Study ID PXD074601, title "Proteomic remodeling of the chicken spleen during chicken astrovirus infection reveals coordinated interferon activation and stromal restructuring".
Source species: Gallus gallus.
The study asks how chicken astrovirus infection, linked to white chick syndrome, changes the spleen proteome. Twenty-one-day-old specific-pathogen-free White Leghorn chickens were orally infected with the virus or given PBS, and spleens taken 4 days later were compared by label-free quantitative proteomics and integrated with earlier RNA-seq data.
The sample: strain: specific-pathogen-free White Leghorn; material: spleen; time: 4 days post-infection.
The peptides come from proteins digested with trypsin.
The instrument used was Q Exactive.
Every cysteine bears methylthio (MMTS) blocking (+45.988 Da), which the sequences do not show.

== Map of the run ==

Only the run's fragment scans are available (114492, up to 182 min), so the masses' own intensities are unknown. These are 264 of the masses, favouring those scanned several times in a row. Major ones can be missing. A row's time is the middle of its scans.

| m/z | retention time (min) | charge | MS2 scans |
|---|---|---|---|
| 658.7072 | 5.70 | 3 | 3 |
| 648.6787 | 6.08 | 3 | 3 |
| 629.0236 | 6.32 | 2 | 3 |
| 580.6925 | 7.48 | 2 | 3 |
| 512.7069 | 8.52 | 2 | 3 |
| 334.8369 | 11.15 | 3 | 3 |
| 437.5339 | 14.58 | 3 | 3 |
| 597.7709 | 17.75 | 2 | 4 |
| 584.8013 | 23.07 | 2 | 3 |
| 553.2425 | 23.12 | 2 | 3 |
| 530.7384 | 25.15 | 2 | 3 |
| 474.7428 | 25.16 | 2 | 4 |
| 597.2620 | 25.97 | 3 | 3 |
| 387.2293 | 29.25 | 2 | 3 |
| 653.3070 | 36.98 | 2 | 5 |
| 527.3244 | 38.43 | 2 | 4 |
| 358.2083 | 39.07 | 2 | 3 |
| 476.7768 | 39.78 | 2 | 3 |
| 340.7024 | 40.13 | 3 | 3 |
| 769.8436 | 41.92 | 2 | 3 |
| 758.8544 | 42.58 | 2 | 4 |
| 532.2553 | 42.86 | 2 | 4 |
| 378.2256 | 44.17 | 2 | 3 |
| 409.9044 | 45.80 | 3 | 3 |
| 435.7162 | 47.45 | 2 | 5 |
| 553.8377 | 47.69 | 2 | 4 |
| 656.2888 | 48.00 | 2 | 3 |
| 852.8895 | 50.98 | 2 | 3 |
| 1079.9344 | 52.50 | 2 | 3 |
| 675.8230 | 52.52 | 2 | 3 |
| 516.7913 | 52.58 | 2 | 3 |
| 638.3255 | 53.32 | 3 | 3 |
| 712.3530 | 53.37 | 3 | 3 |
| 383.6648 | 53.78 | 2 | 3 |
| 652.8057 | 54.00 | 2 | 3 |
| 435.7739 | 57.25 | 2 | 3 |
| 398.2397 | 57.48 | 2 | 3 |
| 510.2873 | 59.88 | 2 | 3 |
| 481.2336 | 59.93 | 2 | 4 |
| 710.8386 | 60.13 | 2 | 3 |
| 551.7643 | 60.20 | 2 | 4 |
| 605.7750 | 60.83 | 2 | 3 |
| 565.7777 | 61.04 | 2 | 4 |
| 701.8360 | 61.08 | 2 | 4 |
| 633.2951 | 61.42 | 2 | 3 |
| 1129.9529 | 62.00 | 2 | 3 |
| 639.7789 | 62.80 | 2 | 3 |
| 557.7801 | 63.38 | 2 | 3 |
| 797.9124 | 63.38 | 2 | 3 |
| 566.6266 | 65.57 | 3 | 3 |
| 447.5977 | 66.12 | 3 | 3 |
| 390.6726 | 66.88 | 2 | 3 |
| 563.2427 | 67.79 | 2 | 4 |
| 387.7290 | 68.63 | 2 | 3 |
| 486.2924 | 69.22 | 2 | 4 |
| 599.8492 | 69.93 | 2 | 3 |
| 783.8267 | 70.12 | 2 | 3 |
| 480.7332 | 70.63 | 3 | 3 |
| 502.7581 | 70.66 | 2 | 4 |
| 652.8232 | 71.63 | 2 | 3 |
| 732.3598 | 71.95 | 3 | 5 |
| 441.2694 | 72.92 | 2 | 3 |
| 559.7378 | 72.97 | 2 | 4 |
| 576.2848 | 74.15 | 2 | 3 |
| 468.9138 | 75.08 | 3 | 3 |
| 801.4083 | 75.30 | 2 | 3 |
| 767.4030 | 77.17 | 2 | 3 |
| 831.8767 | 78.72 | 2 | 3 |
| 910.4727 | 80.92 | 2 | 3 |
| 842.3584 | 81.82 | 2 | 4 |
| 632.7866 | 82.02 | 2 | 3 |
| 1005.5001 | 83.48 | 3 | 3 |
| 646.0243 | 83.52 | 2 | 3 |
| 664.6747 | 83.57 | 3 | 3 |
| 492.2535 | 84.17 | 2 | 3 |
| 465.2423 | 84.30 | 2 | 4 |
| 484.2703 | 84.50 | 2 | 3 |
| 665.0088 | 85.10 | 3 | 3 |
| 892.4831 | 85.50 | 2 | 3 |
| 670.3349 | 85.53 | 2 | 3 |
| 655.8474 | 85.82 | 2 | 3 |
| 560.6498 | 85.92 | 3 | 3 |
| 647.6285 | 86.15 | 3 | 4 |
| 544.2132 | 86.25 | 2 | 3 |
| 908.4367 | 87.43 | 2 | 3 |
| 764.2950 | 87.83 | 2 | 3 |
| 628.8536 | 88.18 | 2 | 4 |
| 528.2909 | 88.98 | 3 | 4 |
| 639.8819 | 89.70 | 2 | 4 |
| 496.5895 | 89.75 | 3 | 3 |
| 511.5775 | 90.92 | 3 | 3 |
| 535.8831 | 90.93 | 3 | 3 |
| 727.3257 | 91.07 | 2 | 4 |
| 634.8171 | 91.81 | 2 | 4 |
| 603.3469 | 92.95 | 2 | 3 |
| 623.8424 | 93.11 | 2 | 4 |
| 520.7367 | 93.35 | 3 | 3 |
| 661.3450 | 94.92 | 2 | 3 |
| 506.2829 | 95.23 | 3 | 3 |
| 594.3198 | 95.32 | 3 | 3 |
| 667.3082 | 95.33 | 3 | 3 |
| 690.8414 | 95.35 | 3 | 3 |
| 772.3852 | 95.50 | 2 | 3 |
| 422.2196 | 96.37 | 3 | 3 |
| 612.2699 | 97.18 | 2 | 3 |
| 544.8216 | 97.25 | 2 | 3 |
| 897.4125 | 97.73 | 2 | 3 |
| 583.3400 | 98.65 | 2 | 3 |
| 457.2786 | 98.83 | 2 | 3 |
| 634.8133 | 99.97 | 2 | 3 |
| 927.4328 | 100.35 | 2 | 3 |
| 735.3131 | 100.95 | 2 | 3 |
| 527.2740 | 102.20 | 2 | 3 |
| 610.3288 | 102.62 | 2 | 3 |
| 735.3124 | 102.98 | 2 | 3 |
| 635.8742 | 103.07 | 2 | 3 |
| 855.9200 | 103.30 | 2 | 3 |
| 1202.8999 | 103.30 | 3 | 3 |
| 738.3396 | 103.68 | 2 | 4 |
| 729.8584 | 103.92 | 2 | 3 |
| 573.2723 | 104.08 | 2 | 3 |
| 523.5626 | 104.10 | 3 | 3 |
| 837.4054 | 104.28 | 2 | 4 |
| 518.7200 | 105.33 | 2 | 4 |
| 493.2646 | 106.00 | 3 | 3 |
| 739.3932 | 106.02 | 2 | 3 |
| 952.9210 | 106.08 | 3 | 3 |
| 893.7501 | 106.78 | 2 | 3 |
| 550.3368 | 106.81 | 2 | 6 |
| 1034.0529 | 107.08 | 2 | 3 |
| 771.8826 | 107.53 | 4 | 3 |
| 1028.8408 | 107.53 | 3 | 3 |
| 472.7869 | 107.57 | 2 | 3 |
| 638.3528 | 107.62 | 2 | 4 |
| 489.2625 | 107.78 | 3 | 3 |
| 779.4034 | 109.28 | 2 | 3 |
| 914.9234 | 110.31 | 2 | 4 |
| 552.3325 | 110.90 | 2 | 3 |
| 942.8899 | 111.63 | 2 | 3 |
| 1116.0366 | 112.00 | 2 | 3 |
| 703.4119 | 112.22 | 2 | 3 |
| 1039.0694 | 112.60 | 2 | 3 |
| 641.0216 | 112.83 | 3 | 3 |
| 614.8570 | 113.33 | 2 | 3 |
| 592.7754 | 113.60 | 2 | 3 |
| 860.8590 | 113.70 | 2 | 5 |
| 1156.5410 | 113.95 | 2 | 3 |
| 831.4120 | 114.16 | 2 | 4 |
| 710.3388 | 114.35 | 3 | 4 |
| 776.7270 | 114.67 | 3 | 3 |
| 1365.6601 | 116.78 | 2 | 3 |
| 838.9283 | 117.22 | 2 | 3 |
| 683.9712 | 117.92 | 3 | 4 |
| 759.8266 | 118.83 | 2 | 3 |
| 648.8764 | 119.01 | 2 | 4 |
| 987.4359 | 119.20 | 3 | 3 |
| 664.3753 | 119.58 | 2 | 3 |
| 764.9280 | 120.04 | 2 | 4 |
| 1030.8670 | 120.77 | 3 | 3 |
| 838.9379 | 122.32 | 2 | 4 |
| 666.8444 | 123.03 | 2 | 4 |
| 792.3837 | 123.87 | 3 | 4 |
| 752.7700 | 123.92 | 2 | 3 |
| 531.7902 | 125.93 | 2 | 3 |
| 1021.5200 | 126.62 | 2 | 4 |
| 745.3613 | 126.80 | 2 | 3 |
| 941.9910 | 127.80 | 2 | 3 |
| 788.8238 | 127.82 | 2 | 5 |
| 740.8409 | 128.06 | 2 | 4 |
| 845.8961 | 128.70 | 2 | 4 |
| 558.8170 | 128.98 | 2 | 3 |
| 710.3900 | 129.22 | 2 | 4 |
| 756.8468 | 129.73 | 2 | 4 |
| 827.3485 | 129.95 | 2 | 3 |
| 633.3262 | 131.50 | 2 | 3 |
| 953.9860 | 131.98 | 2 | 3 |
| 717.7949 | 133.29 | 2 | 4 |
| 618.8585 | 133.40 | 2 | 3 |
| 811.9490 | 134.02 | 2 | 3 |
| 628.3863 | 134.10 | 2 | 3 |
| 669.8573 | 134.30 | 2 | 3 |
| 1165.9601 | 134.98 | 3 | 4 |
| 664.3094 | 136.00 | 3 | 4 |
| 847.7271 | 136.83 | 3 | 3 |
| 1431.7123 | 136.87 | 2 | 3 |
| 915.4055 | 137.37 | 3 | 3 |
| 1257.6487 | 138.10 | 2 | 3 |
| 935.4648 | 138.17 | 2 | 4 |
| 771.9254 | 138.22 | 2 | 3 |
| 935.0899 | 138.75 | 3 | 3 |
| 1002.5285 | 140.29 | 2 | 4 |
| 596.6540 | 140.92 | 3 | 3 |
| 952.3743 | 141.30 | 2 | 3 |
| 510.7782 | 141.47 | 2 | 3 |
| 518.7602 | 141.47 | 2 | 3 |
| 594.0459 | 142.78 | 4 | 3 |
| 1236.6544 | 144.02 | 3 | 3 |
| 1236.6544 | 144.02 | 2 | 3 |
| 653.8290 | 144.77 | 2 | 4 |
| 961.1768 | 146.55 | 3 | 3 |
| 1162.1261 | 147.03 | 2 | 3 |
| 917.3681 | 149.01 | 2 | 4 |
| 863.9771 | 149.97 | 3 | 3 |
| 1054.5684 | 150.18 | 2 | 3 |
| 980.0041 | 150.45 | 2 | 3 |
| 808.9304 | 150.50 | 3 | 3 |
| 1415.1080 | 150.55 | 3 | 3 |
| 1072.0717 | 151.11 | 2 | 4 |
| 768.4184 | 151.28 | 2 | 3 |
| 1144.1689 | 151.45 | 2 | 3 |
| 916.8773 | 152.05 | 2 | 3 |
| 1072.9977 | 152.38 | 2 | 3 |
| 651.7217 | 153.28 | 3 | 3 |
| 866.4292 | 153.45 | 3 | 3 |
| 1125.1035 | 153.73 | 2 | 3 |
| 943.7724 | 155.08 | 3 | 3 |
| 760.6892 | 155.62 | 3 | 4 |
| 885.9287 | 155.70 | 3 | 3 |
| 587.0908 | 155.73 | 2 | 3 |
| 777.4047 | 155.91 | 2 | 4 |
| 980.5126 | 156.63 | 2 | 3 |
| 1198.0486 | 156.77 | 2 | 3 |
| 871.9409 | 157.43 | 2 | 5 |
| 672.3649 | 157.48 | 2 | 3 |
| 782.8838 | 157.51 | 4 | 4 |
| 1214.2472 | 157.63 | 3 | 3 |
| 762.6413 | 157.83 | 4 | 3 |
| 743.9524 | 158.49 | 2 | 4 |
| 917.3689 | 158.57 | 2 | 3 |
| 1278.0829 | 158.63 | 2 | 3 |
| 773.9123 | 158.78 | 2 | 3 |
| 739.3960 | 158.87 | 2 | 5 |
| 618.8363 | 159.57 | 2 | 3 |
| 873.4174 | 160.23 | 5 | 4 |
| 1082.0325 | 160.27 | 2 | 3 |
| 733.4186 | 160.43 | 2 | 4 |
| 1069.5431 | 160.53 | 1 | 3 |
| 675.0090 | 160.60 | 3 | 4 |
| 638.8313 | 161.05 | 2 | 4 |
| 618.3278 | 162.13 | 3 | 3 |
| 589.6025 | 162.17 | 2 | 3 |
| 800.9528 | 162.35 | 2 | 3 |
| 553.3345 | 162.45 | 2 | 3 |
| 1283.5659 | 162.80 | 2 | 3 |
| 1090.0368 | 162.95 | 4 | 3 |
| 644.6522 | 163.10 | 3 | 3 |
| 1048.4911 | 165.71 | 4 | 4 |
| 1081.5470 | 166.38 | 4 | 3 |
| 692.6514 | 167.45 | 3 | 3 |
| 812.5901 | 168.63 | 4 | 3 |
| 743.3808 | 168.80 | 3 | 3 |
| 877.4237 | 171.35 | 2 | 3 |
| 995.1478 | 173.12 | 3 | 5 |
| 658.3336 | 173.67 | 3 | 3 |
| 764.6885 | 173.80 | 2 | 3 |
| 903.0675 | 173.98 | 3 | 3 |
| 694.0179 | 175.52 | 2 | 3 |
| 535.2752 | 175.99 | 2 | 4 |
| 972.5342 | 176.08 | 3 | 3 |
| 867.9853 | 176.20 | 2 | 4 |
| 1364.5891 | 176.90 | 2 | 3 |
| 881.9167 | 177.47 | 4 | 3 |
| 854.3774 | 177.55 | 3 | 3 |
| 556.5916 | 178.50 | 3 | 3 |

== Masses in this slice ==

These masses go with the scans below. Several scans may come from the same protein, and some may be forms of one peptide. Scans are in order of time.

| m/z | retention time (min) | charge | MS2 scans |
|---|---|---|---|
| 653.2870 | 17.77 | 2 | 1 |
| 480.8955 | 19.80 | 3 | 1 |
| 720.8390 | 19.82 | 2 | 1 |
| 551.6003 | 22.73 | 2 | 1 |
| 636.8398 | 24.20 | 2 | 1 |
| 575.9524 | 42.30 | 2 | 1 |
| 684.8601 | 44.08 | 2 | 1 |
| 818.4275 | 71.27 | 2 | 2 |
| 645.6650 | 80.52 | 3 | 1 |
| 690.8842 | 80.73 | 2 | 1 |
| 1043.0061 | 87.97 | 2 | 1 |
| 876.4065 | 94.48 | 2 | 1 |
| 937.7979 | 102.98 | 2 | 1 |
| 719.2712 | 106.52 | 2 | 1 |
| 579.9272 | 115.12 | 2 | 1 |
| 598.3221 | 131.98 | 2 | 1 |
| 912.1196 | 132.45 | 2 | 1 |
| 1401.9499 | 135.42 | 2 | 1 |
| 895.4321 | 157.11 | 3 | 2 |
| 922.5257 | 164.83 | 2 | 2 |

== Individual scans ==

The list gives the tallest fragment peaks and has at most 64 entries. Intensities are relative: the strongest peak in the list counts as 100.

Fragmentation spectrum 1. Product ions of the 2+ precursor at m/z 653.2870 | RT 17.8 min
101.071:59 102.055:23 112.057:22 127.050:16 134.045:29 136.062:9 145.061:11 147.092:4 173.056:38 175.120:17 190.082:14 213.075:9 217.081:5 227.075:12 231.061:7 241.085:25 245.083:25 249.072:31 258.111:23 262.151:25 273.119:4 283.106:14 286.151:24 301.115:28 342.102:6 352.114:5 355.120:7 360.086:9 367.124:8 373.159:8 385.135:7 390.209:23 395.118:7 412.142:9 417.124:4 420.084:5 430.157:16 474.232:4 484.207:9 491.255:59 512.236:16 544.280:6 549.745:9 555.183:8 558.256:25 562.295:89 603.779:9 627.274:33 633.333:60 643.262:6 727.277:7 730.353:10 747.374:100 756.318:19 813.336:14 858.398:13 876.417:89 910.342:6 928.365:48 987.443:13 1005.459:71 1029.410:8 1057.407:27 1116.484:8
Hits:
1) GDQEENAATQSR, 0.99
Annotated peaks: y1 = 175.120 | y2 = 262.151 | y3 = 390.209 | y4 = 491.255 | y5 = 562.295 | y6 = 633.333 | y7 = 747.374 | y8 = 876.417 | y9 = 1005.459 | b2 = 173.056 | b3 = 301.115 | b4 = 430.157 | y4-17 = 474.232 | y5-18 = 544.280 | y7-17 = 730.353 | y9-18 = 987.443 | y10-17 = 1116.484 | y10-18^2 = 558.256 | b3-18 = 283.106 | b4-18 = 412.142 | a2 = 145.061 | a3 = 273.119 | Q immonium = 101.071 | E immonium = 102.055
Probably mixed in: REPEDEGDEDD (2+, m/z 653.24): y1 = 134.045 | y2 = 249.072 | b2 = 286.151 | b5 = 627.274 | b6 = 756.318 | b7 = 813.336 | b8 = 928.365 | b9 = 1057.407

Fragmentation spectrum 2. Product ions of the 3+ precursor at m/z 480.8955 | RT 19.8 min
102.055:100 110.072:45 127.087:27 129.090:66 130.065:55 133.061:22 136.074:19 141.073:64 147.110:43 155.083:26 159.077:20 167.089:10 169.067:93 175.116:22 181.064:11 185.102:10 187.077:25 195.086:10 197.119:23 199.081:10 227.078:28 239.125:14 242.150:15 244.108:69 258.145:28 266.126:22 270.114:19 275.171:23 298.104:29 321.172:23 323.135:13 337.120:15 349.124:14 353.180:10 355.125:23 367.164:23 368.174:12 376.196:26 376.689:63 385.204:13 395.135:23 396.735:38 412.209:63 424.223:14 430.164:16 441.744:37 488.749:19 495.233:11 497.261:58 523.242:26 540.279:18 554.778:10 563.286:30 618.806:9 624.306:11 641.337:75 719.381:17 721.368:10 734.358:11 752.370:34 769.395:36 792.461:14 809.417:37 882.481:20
Hits:
1) EGEDQLQTQHQK, 0.99
Annotated peaks: y1 = 147.110 | y2 = 275.171 | y5 = 641.337 | y5^2 = 321.172 | y6 = 769.395 | y6^2 = 385.204 | y7 = 882.481 | y7^2 = 441.744 | y9^2 = 563.286 | y2-17 = 258.145 | y5-17 = 624.306 | y6-17 = 752.370 | y6-18^2 = 376.196 | y6-17^2 = 376.689 | y8-17^2 = 497.261 | y9-17^2 = 554.778 | y10-18^2 = 618.806 | b3-18 = 298.104 | a1 = 102.055 | a2 = 159.077 | internal QL = 242.150 | internal QH = 266.126 | internal QTQH = 495.233 | H immonium = 110.072

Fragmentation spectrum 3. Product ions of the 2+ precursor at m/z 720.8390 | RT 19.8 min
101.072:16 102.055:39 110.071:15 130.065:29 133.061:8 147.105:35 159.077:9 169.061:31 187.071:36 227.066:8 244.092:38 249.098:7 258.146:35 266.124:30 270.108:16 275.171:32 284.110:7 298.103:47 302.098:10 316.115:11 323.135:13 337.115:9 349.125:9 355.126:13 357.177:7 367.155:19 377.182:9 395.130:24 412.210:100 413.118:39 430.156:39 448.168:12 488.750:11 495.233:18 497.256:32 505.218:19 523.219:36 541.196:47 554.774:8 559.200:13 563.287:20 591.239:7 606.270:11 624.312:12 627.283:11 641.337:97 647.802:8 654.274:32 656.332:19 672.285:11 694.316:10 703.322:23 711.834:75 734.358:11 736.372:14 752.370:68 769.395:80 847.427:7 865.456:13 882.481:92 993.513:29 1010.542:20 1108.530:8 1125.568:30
The same neutral mass as scan 2, in a different charge state and at about the same time. Shared peaks include that scan's y2, y5, y6, y7 and y9^2.
Hits:
1) EGEDQLQTQHQK, 0.99
Annotated peaks: y2 = 275.171 | y5 = 641.337 | y6 = 769.395 | y7 = 882.481 | y8 = 1010.542 | y9 = 1125.568 | y9^2 = 563.287 | b2 = 187.071 | b3 = 316.115 | b5 = 559.200 | b6 = 672.285 | y2-17 = 258.146 | y5-17 = 624.312 | y6-17 = 752.370 | y7-17 = 865.456 | y8-17 = 993.513 | y8-17^2 = 497.256 | y9-17^2 = 554.774 | y11-17^2 = 647.802 | b2-18 = 169.061 | b3-18 = 298.103 | b6-18 = 654.274 | a1 = 102.055 | a2 = 159.077 | precursor-18^2 = 711.834 | internal DQ = 244.092 | internal QH = 266.124 | internal GED = 302.098 | internal DQL = 357.177 | internal GEDQ = 430.156 | internal QTQH = 495.233 | Q immonium = 101.072 | H immonium = 110.071

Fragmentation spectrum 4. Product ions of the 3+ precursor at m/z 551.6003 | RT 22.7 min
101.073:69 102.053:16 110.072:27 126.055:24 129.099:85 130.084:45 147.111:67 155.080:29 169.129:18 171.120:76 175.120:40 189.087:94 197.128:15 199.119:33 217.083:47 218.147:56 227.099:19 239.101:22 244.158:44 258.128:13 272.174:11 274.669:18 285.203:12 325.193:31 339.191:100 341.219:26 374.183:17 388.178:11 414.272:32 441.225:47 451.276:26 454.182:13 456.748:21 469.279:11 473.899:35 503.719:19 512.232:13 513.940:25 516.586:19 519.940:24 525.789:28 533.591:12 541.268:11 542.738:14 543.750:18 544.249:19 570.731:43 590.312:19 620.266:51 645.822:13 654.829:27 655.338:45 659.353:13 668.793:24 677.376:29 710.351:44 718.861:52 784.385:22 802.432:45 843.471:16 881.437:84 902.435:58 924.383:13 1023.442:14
Hits:
1) SEQEEHREDVPVAK, 0.99
Annotated peaks: y1 = 147.111 | y2 = 218.147 | y4 = 414.272 | y9^2 = 525.789 | y10^2 = 590.312 | y11^2 = 654.829 | y12^2 = 718.861 | b2 = 217.083 | b9^2 = 570.731 | b10^2 = 620.266 | b11^2 = 668.793 | y1-17 = 130.084 | y11-18^2 = 645.822 | y12-17^2 = 710.351 | a2 = 189.087 | H immonium = 110.072

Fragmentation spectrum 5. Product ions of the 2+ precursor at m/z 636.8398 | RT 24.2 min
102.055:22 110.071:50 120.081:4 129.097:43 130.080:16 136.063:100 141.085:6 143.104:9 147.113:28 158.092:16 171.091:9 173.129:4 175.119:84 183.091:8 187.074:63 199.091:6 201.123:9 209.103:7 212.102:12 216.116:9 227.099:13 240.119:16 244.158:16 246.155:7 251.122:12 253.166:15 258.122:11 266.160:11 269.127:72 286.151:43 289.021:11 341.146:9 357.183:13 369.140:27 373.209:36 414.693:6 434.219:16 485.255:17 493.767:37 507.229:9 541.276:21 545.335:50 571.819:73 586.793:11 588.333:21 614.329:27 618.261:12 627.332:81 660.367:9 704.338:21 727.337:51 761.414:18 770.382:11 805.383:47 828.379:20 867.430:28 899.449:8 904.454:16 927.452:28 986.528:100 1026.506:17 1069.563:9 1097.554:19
Hits:
1) ERPQTDTVVAR with an M+1 precursor, 0.99
Annotated peaks: y1 = 175.119 | y2 = 246.155 | y5 = 545.335 | y6 = 660.367 | y7 = 761.414 | y9 = 986.528 | y9^2 = 493.767 | y10^2 = 571.819 | b2 = 286.151 | b6 = 727.337 | b7 = 828.379 | b7^2 = 414.693 | b8 = 927.452 | b9 = 1026.506 | b10 = 1097.554 | y1-17 = 158.092 | y9-17^2 = 485.255 | b2-17 = 269.127 | a1 = 102.055 | a10 = 1069.563 | precursor-18^2 = 627.332 | internal TV-28 = 173.129 | internal TV = 201.123

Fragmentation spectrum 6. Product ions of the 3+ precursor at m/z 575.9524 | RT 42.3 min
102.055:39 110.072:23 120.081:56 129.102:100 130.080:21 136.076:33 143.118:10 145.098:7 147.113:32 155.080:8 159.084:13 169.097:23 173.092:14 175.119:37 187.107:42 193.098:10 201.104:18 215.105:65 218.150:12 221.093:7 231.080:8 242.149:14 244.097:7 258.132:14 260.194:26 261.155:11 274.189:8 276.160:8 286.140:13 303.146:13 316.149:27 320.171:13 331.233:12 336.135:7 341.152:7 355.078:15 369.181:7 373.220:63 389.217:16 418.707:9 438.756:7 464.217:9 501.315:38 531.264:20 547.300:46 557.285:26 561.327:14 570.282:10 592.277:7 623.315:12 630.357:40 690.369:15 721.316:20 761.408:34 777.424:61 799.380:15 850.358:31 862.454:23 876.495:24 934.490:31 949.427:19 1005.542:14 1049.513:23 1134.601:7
Hits:
1) KGYDQEEVFEKPTR, 0.99
Annotated peaks: y1 = 175.119 | y3 = 373.220 | y4 = 501.315 | y5 = 630.357 | y6 = 777.424 | y6^2 = 389.217 | y7 = 876.495 | y7^2 = 438.756 | y8 = 1005.542 | y13^2 = 799.380 | b4 = 464.217 | b5 = 592.277 | b6 = 721.316 | b7 = 850.358 | b8 = 949.427 | y10-17^2 = 623.315 | b2-17 = 169.097 | precursor-17^3 = 570.282 | E immonium = 102.055 | F immonium = 120.081 | Y immonium = 136.076

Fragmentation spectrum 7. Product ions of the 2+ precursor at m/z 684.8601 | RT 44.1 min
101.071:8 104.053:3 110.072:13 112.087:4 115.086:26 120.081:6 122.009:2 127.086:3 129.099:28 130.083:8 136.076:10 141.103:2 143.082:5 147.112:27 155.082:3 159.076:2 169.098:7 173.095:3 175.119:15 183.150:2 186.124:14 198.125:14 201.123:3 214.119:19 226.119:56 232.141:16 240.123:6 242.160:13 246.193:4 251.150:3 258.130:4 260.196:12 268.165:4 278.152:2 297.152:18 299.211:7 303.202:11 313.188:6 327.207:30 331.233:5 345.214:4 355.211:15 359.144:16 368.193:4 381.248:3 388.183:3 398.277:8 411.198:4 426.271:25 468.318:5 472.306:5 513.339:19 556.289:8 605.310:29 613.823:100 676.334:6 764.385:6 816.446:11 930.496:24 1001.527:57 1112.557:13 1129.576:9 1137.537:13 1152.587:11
Hits:
1) AAPQANESSPLGVK, 0.99
Annotated peaks: y1 = 147.112 | y3 = 303.202 | y5 = 513.339 | y8 = 816.446 | y9 = 930.496 | y10 = 1001.527 | y11 = 1129.576 | y12^2 = 613.823 | b2 = 143.082 | b4 = 368.193 | y4-18 = 398.277 | y11-17 = 1112.557 | y11-18^2 = 556.289 | y12-17^2 = 605.310 | a2 = 115.086 | internal AP-28 = 141.103 | internal AP = 169.098 | internal PQ-28 = 198.125 | internal PQ = 226.119 | internal PLG = 268.165 | internal PQAN = 411.198 | Q immonium = 101.071

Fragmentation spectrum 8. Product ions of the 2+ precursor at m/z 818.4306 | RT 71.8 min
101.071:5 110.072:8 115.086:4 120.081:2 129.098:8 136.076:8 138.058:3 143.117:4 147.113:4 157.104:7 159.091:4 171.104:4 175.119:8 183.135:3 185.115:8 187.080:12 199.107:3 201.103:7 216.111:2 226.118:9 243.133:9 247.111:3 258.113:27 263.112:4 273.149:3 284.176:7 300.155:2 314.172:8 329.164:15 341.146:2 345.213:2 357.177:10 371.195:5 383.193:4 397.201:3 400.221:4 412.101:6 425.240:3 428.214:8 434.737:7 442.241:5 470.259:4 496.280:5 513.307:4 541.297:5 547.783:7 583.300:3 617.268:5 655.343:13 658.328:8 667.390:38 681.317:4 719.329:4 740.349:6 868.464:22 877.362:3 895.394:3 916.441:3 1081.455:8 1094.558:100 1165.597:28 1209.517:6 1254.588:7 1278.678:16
Hits:
1) GEAVLAPEPIGGAGPSGR with an M+1 precursor, 0.90
Annotated peaks: y1 = 175.119 | y8 = 658.328 | y10 = 868.464 | y10^2 = 434.737 | y12 = 1094.558 | y12^2 = 547.783 | y13 = 1165.597 | y13^2 = 583.300 | y14 = 1278.678 | b3 = 258.113 | b4 = 357.177 | b5 = 470.259 | b6 = 541.297 | a6 = 513.307 | internal AGP = 226.118 | internal EAV = 300.155

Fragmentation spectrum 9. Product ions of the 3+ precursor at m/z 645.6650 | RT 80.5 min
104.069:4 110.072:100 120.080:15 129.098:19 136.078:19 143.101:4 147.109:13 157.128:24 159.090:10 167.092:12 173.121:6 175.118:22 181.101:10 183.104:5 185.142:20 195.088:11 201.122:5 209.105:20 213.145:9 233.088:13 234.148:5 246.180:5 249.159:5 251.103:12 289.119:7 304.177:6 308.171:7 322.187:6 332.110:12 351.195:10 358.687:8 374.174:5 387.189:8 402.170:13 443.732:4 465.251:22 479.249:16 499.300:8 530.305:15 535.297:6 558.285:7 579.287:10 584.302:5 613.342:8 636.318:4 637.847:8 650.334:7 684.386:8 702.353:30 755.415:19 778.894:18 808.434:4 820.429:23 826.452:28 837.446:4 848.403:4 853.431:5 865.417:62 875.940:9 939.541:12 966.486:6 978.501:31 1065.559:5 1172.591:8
Hits:
1) ALGHGVDLGHLYGDNLQR, 0.99
Annotated peaks: y1 = 175.118 | y4 = 530.305 | y6 = 702.353 | y7 = 865.417 | y8 = 978.501 | y9^2 = 558.285 | y10 = 1172.591 | y14^2 = 778.894 | y16^2 = 875.940 | b6 = 535.297 | b7 = 650.334 | b9 = 820.429 | b10^2 = 479.249 | y7-17 = 848.403 | b4-18^2 = 181.101 | internal GH-28 = 167.092 | internal GH = 195.088 | internal LGH = 308.171 | H immonium = 110.072 | Y immonium = 136.078

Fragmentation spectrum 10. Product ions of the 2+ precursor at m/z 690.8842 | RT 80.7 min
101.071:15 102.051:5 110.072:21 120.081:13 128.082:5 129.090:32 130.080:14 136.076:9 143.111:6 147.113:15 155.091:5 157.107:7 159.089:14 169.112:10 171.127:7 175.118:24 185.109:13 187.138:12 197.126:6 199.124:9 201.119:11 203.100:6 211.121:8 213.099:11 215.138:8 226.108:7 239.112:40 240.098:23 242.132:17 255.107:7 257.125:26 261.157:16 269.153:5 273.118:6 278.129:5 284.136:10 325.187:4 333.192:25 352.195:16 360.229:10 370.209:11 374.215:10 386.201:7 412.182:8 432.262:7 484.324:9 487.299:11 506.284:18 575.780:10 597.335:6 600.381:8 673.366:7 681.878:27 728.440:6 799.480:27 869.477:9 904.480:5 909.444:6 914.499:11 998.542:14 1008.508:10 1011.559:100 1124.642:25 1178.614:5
Hits:
1) QQLPDAQLLAQR, 0.99
Annotated peaks: y1 = 175.118 | y3 = 374.215 | y4 = 487.299 | y5 = 600.381 | y6 = 728.440 | y7 = 799.480 | y8 = 914.499 | y9 = 1011.559 | y9^2 = 506.284 | y10 = 1124.642 | b2 = 257.125 | b3 = 370.209 | y1-18 = 157.107 | b2-18 = 239.112 | b2-17 = 240.098 | b3-18 = 352.195 | a1 = 101.071 | precursor-18^2 = 681.878 | internal PDAQ = 412.182

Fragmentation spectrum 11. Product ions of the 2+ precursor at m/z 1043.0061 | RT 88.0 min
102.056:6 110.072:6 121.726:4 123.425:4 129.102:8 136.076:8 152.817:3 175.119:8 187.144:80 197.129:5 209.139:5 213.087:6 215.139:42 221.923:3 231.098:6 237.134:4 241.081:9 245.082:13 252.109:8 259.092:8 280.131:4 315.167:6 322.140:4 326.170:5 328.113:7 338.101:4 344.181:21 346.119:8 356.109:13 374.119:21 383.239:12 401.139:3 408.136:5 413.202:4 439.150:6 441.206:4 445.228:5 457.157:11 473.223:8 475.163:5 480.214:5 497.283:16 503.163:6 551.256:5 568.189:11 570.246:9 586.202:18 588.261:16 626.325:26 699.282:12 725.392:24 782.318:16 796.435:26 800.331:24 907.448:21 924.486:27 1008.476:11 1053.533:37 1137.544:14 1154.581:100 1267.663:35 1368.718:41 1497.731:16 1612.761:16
Hits:
1) TIEEDETITEQAVENHVK, 0.99
Annotated peaks: y3 = 383.239 | y4 = 497.283 | y5 = 626.325 | y6 = 725.392 | y7 = 796.435 | y8 = 924.486 | y9 = 1053.533 | y10 = 1154.581 | y11 = 1267.663 | y12 = 1368.718 | y14 = 1612.761 | b2 = 215.139 | b3 = 344.181 | b4 = 473.223 | y1-18 = 129.102 | y10-17 = 1137.544 | b2-18 = 197.129 | b3-18 = 326.170 | b5-18 = 570.246 | b6-18 = 699.282 | b7-18 = 800.331 | a2 = 187.144 | a4 = 445.228 | internal HV-28 = 209.139 | internal ET-18 = 213.087 | internal ET = 231.098 | internal HV = 237.134 | internal EE-18 = 241.081 | internal NH = 252.109 | internal EE = 259.092 | internal EED-18 = 356.109 | internal EED = 374.119 | internal EDET = 475.163 | internal EEDE = 503.163 | E immonium = 102.056 | H immonium = 110.072

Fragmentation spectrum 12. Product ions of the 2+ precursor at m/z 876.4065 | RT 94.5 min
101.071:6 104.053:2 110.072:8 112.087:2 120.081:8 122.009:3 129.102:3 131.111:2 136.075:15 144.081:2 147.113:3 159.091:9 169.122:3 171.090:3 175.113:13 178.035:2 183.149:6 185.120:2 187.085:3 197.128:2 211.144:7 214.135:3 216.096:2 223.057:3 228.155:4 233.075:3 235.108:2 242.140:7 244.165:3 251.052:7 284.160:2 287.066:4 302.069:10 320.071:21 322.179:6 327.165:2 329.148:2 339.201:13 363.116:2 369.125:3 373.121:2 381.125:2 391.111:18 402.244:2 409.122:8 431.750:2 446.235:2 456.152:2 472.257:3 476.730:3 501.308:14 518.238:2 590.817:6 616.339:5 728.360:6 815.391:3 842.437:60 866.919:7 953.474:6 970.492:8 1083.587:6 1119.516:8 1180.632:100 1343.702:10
Hits:
1) CTSAYPLQPEDVNLR, 0.99
Annotated peaks: y3 = 402.244 | y4 = 501.308 | y5 = 616.339 | y7 = 842.437 | y8 = 970.492 | y9 = 1083.587 | y10 = 1180.632 | y10^2 = 590.817 | y11 = 1343.702 | b2 = 251.052 | b4 = 409.122 | y6-17 = 728.360 | y8-17 = 953.474 | b3-18 = 320.071 | b4-18 = 391.111 | a1 = 122.009 | a2 = 223.057 | a4 = 381.125 | internal PL-28 = 183.149 | internal PL = 211.144 | internal AY = 235.108 | internal DVN = 329.148 | internal PLQ = 339.201 | Q immonium = 101.071 | R-17 immonium = 112.087 | Y immonium = 136.075

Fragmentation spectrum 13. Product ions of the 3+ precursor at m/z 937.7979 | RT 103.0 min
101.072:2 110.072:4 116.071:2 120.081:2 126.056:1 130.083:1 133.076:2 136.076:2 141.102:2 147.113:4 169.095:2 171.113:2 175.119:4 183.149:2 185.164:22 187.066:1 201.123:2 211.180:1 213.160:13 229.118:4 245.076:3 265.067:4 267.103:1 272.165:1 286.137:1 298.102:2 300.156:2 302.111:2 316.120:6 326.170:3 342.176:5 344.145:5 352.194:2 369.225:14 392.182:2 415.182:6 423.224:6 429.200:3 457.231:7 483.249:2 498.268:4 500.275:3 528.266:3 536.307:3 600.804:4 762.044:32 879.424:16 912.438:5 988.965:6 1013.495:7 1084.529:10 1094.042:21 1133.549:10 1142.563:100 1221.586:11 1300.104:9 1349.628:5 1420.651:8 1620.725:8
Hits:
1) IVEDAPPIDLQAEAQHATGEVEEPPR, 0.99
Annotated peaks: y1 = 175.119 | y3 = 369.225 | y4 = 498.268 | y8 = 912.438 | y9 = 1013.495 | y10 = 1084.529 | y11 = 1221.586 | y18^2 = 988.965 | y20^2 = 1094.042 | y21^2 = 1142.563 | y24^2 = 1300.104 | b2 = 213.160 | b4 = 457.231 | b5 = 528.266 | y3-17 = 352.194 | y21-18^2 = 1133.549 | a2 = 185.164 | a5 = 500.275 | internal VE-28 = 201.123 | internal VE = 229.118 | internal ED = 245.076 | internal GEV = 286.137 | internal PID = 326.170 | internal VED = 344.145 | internal VEDA = 415.182 | internal PPID = 423.224 | internal PPIDL = 536.307 | Q immonium = 101.072 | H immonium = 110.072

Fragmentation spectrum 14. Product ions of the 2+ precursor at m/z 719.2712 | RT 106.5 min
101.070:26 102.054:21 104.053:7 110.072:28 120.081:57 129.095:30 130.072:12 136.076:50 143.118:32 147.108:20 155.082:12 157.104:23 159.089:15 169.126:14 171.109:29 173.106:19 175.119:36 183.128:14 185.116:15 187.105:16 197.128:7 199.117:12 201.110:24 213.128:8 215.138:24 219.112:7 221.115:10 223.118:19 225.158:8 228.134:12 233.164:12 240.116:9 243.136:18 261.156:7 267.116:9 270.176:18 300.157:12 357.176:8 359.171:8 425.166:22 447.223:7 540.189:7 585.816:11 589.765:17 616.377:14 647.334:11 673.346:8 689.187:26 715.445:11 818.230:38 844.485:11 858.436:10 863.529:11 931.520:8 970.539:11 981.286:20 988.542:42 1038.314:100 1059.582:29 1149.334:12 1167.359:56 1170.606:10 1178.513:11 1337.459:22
Hits:
1) VGLEGYECDCTR with an M+1 precursor, 0.99
Annotated peaks: y1 = 175.119 | y3 = 425.166 | y4 = 540.189 | y5 = 689.187 | y6 = 818.230 | y7 = 981.286 | y8 = 1038.314 | y9 = 1167.359 | y11 = 1337.459 | internal GLE = 300.157 | internal GLEG = 357.176 | E immonium = 102.054 | Y immonium = 136.076

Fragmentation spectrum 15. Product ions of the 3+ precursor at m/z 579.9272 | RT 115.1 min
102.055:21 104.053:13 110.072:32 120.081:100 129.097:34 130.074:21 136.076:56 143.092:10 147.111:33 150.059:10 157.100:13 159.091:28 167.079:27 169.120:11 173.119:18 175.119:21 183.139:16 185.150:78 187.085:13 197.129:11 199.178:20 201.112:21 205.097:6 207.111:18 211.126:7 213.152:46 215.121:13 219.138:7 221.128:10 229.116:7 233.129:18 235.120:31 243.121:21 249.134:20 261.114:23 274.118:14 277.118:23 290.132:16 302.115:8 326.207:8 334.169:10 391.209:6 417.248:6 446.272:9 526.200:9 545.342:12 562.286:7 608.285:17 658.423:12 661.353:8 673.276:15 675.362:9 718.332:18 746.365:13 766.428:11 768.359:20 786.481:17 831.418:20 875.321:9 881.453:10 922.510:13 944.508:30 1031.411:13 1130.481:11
Hits:
1) EMLPHVGVSDFCETK, 0.90
Annotated peaks: y1 = 147.111 | y4 = 526.200 | y5 = 673.276 | y7 = 875.321 | y9 = 1031.411 | y10 = 1130.481 | b5 = 608.285 | b7-18 = 746.365 | a1 = 102.055 | internal PHVG = 391.209 | M immonium = 104.053 | H immonium = 110.072 | F immonium = 120.081

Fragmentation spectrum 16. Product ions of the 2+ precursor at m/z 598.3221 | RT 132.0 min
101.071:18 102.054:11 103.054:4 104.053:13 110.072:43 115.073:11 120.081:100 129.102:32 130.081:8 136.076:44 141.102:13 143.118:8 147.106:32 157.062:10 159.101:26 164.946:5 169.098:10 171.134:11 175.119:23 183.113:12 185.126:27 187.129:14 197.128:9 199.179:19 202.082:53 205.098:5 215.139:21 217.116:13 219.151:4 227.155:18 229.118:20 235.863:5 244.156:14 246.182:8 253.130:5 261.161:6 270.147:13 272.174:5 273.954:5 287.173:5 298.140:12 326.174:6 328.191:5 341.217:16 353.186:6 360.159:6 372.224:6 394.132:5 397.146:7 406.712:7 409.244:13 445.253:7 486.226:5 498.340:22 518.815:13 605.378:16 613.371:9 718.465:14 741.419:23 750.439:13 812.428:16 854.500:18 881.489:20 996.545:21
Hits:
1) SNIMDILYVK, 0.98
Annotated peaks: y2 = 246.182 | y3 = 409.244 | y6 = 750.439 | y7 = 881.489 | b2 = 202.082 | y1-18 = 129.102 | b3-17 = 298.140 | a3 = 287.173 | M immonium = 104.053 | Y immonium = 136.076

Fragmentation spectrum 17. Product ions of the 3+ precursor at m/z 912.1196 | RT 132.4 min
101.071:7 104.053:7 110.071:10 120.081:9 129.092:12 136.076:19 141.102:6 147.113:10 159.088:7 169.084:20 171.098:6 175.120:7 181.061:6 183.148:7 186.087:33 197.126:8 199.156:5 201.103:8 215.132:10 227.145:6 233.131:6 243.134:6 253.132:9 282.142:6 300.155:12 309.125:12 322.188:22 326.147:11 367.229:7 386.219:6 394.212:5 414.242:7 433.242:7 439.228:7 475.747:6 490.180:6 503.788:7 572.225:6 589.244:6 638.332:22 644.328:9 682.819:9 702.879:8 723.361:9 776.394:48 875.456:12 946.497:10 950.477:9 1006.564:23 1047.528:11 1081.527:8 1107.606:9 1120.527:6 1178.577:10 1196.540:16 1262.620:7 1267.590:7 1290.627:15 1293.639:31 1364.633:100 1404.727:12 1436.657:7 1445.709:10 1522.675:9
Hits:
1) QLHNTLWGMVCPAETPEGHAVGLVK with an M+1 precursor, 0.80
2) anything else, 0.20
Annotated peaks: y1 = 147.113 | y10 = 1006.564 | y10^2 = 503.788 | y11 = 1107.606 | y14^2 = 702.879 | b8 = 950.477 | b8^2 = 475.747 | b9 = 1081.527 | b7-18 = 875.456 | a1 = 101.071 | M immonium = 104.053 | H immonium = 110.071

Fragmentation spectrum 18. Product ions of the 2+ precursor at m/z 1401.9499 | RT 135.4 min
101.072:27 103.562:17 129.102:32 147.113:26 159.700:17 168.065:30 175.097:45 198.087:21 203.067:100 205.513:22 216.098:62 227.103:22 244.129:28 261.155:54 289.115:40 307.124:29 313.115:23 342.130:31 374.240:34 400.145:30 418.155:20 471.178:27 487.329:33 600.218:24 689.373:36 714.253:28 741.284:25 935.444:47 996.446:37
Hits: no peptide assigned

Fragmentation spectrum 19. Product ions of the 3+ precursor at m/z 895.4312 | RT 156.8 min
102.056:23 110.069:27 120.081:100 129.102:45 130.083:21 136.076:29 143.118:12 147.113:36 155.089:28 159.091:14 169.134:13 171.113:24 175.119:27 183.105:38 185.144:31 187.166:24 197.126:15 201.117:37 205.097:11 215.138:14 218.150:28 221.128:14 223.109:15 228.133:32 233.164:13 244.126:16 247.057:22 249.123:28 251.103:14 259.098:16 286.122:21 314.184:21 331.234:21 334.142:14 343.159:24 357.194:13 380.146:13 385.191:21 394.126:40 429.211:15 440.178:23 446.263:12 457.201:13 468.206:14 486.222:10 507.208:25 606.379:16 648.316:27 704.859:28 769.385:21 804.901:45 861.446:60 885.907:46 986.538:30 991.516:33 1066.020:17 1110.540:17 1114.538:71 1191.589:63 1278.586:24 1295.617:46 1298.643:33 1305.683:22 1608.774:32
Hits:
1) IGGDNPCFIIAEIGQNHQGDLDIAK, 0.99
Annotated peaks: y1 = 147.113 | y2 = 218.150 | y3 = 331.234 | y4 = 446.263 | y10 = 1110.540 | y12 = 1295.617 | y12^2 = 648.316 | y13^2 = 704.859 | y14^2 = 769.385 | y15 = 1608.774 | y15^2 = 804.901 | y16^2 = 861.446 | y18^2 = 991.516 | y19^2 = 1066.020 | y20^2 = 1114.538 | b2 = 171.113 | b3 = 228.133 | b4 = 343.159 | b5 = 457.201 | y1-18 = 129.102 | y7-18^2 = 357.194 | y12-17 = 1278.586 | b5-17 = 440.178 | a2 = 143.118 | a5 = 429.211 | internal PC = 247.057 | internal PCF = 394.126 | internal PCFI = 507.208 | E immonium = 102.056 | H immonium = 110.069 | F immonium = 120.081

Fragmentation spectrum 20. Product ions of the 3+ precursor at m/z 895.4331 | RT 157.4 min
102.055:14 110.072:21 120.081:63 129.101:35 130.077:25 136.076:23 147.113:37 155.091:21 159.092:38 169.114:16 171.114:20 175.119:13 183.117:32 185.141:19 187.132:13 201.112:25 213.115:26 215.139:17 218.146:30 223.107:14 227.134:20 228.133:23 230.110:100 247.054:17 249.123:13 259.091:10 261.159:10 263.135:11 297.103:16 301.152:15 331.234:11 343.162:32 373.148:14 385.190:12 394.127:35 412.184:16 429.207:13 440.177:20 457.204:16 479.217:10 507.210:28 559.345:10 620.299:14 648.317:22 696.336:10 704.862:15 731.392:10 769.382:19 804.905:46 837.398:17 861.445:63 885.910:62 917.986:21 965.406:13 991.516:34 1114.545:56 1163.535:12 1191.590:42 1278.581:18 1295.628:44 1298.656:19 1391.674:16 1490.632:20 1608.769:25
The same precursor as scan 19. Recurring here: scan 19's y12, y12^2, y13^2, y14^2, y15^2, y16^2, y18^2 and y20^2.
Hits:
1) IGGDNPCFIIAEIGQNHQGDLDIAK, 0.99
Annotated peaks: y1 = 147.113 | y3 = 331.234 | y5 = 559.345 | y7 = 731.392 | y12 = 1295.628 | y12^2 = 648.317 | y13^2 = 704.862 | y14^2 = 769.382 | y15^2 = 804.905 | y16^2 = 861.445 | y17^2 = 917.986 | y18^2 = 991.516 | y20^2 = 1114.545 | b2 = 171.114 | b3 = 228.133 | b4 = 343.162 | b5 = 457.204 | y1-18 = 129.101 | b5-17 = 440.177 | a5 = 429.207 | internal FI = 261.159 | internal PCF = 394.127 | internal PCFI = 507.210 | E immonium = 102.055 | H immonium = 110.072 | F immonium = 120.081

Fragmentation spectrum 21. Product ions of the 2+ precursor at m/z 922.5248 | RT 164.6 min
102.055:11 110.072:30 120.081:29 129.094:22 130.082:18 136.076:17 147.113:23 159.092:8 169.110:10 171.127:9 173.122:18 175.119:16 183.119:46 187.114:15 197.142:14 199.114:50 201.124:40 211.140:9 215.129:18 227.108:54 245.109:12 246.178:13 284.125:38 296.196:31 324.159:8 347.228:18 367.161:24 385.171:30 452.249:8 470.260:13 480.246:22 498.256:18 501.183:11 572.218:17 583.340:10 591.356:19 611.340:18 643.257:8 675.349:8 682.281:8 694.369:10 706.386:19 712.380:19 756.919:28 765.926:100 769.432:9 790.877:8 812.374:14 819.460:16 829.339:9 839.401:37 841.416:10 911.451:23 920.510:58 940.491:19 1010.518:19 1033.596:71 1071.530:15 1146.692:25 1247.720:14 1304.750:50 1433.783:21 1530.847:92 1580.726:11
Hits:
1) VTIPEGTILTLDMLTVK, 0.99
Annotated peaks: y1 = 147.113 | y2 = 246.178 | y3 = 347.228 | y5 = 591.356 | y6 = 706.386 | y7 = 819.460 | y8 = 920.510 | y9 = 1033.596 | y10 = 1146.692 | y11 = 1247.720 | y12 = 1304.750 | y13 = 1433.783 | y14 = 1530.847 | y14^2 = 765.926 | b2 = 201.124 | y8-17^2 = 452.249 | y14-18^2 = 756.919 | b3-18 = 296.196 | internal PEG = 284.125 | internal PEGT = 385.171 | internal PEGTI = 498.256 | internal PEGTIL = 611.340 | E immonium = 102.055

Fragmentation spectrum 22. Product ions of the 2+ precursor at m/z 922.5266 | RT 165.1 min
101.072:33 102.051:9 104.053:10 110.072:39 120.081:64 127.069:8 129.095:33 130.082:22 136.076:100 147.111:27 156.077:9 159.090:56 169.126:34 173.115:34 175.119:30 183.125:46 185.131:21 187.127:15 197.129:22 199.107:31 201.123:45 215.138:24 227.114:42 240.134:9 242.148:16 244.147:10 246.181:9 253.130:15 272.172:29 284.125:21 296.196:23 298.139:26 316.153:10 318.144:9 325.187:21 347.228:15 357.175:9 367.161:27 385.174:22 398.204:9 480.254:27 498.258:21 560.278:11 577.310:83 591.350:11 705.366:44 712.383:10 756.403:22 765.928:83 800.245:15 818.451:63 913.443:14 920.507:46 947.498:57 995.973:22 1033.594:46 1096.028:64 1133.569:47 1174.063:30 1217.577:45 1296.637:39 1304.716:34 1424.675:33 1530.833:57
Same precursor as scan 21. The peaks in common include that scan's y1, y2, y3, y5, y8, y9, y14 and y14^2.
Hits:
1) VTIPEGTILTLDMLTVK, 0.99
Annotated peaks: y1 = 147.111 | y2 = 246.181 | y3 = 347.228 | y5 = 591.350 | y8 = 920.507 | y9 = 1033.594 | y14 = 1530.833 | y14^2 = 765.928 | b2 = 201.123 | b3-18 = 296.196 | M immonium = 104.053

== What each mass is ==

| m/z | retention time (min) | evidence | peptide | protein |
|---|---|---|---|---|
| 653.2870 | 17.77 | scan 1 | GDQEENAATQSR | R3HCC1 |
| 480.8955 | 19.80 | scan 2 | EGEDQLQTQHQK | POLR2B |
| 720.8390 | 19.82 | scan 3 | EGEDQLQTQHQK | POLR2B |
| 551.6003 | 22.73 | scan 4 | SEQEEHREDVPVAK | R3HCC1 |
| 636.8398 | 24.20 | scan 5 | ERPQTDTVVAR with an M+1 precursor | R3HCC1 |
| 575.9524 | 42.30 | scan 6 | KGYDQEEVFEKPTR | POLR2B |
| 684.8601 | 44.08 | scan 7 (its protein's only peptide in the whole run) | AAPQANESSPLGVK | SURF6 (rests on one peptide) |
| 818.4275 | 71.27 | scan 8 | GEAVLAPEPIGGAGPSGR with an M+1 precursor | R3HCC1 |
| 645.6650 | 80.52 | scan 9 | ALGHGVDLGHLYGDNLQR | PTGS1 |
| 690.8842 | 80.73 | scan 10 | QQLPDAQLLAQR | PTGS1 |
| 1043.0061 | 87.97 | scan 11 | TIEEDETITEQAVENHVK | NANS |
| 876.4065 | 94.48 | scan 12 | CTSAYPLQPEDVNLR | NANS |
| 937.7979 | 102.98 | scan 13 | IVEDAPPIDLQAEAQHATGEVEEPPR | POLR2B |
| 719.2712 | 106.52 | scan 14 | VGLEGYECDCTR with an M+1 precursor | PTGS1 |
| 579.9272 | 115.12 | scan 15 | EMLPHVGVSDFCETK | POLR2B |
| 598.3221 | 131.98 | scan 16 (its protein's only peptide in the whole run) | SNIMDILYVK | CNNM4 (rests on one peptide) |
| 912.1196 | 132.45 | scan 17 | QLHNTLWGMVCPAETPEGHAVGLVK with an M+1 precursor (uncertain) | POLR2B, if the peptide is right |
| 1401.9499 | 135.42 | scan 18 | no label | - |
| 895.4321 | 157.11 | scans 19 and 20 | IGGDNPCFIIAEIGQNHQGDLDIAK | NANS |
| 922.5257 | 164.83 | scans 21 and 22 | VTIPEGTILTLDMLTVK | NANS |

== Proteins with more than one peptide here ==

- Scans 1, 4, 5 and 8: 4 peptides of R3H domain and coiled-coil containing 1 (R3HCC1, A0A8V0ZIZ7). These scans cover residues 370-401, 423-434 and 570-580 of its 611 residues.
- Scans 2, 3, 6, 13 and 15: 4 peptides of DNA-directed RNA polymerase subunit beta (POLR2B, A0A8V0XJR3). These scans cover residues 76-101, 153-164, 364-378 and 839-852 of its 1192 residues. Scan 17 may belong here too.
- Scans 9, 10 and 14: 3 peptides of Prostaglandin G/H synthase 1 (PTGS1, A0A1D5PM03). These scans cover residues 53-64, 172-183 and 226-243 of its 607 residues.
- Scans 11, 12, 19, 20, 21 and 22: 4 peptides of N-acetylneuraminate-9-phosphate synthase (NANS, Q5ZMH8). These scans cover residues 13-37, 184-198, 299-315 and 338-355 of its 359 residues.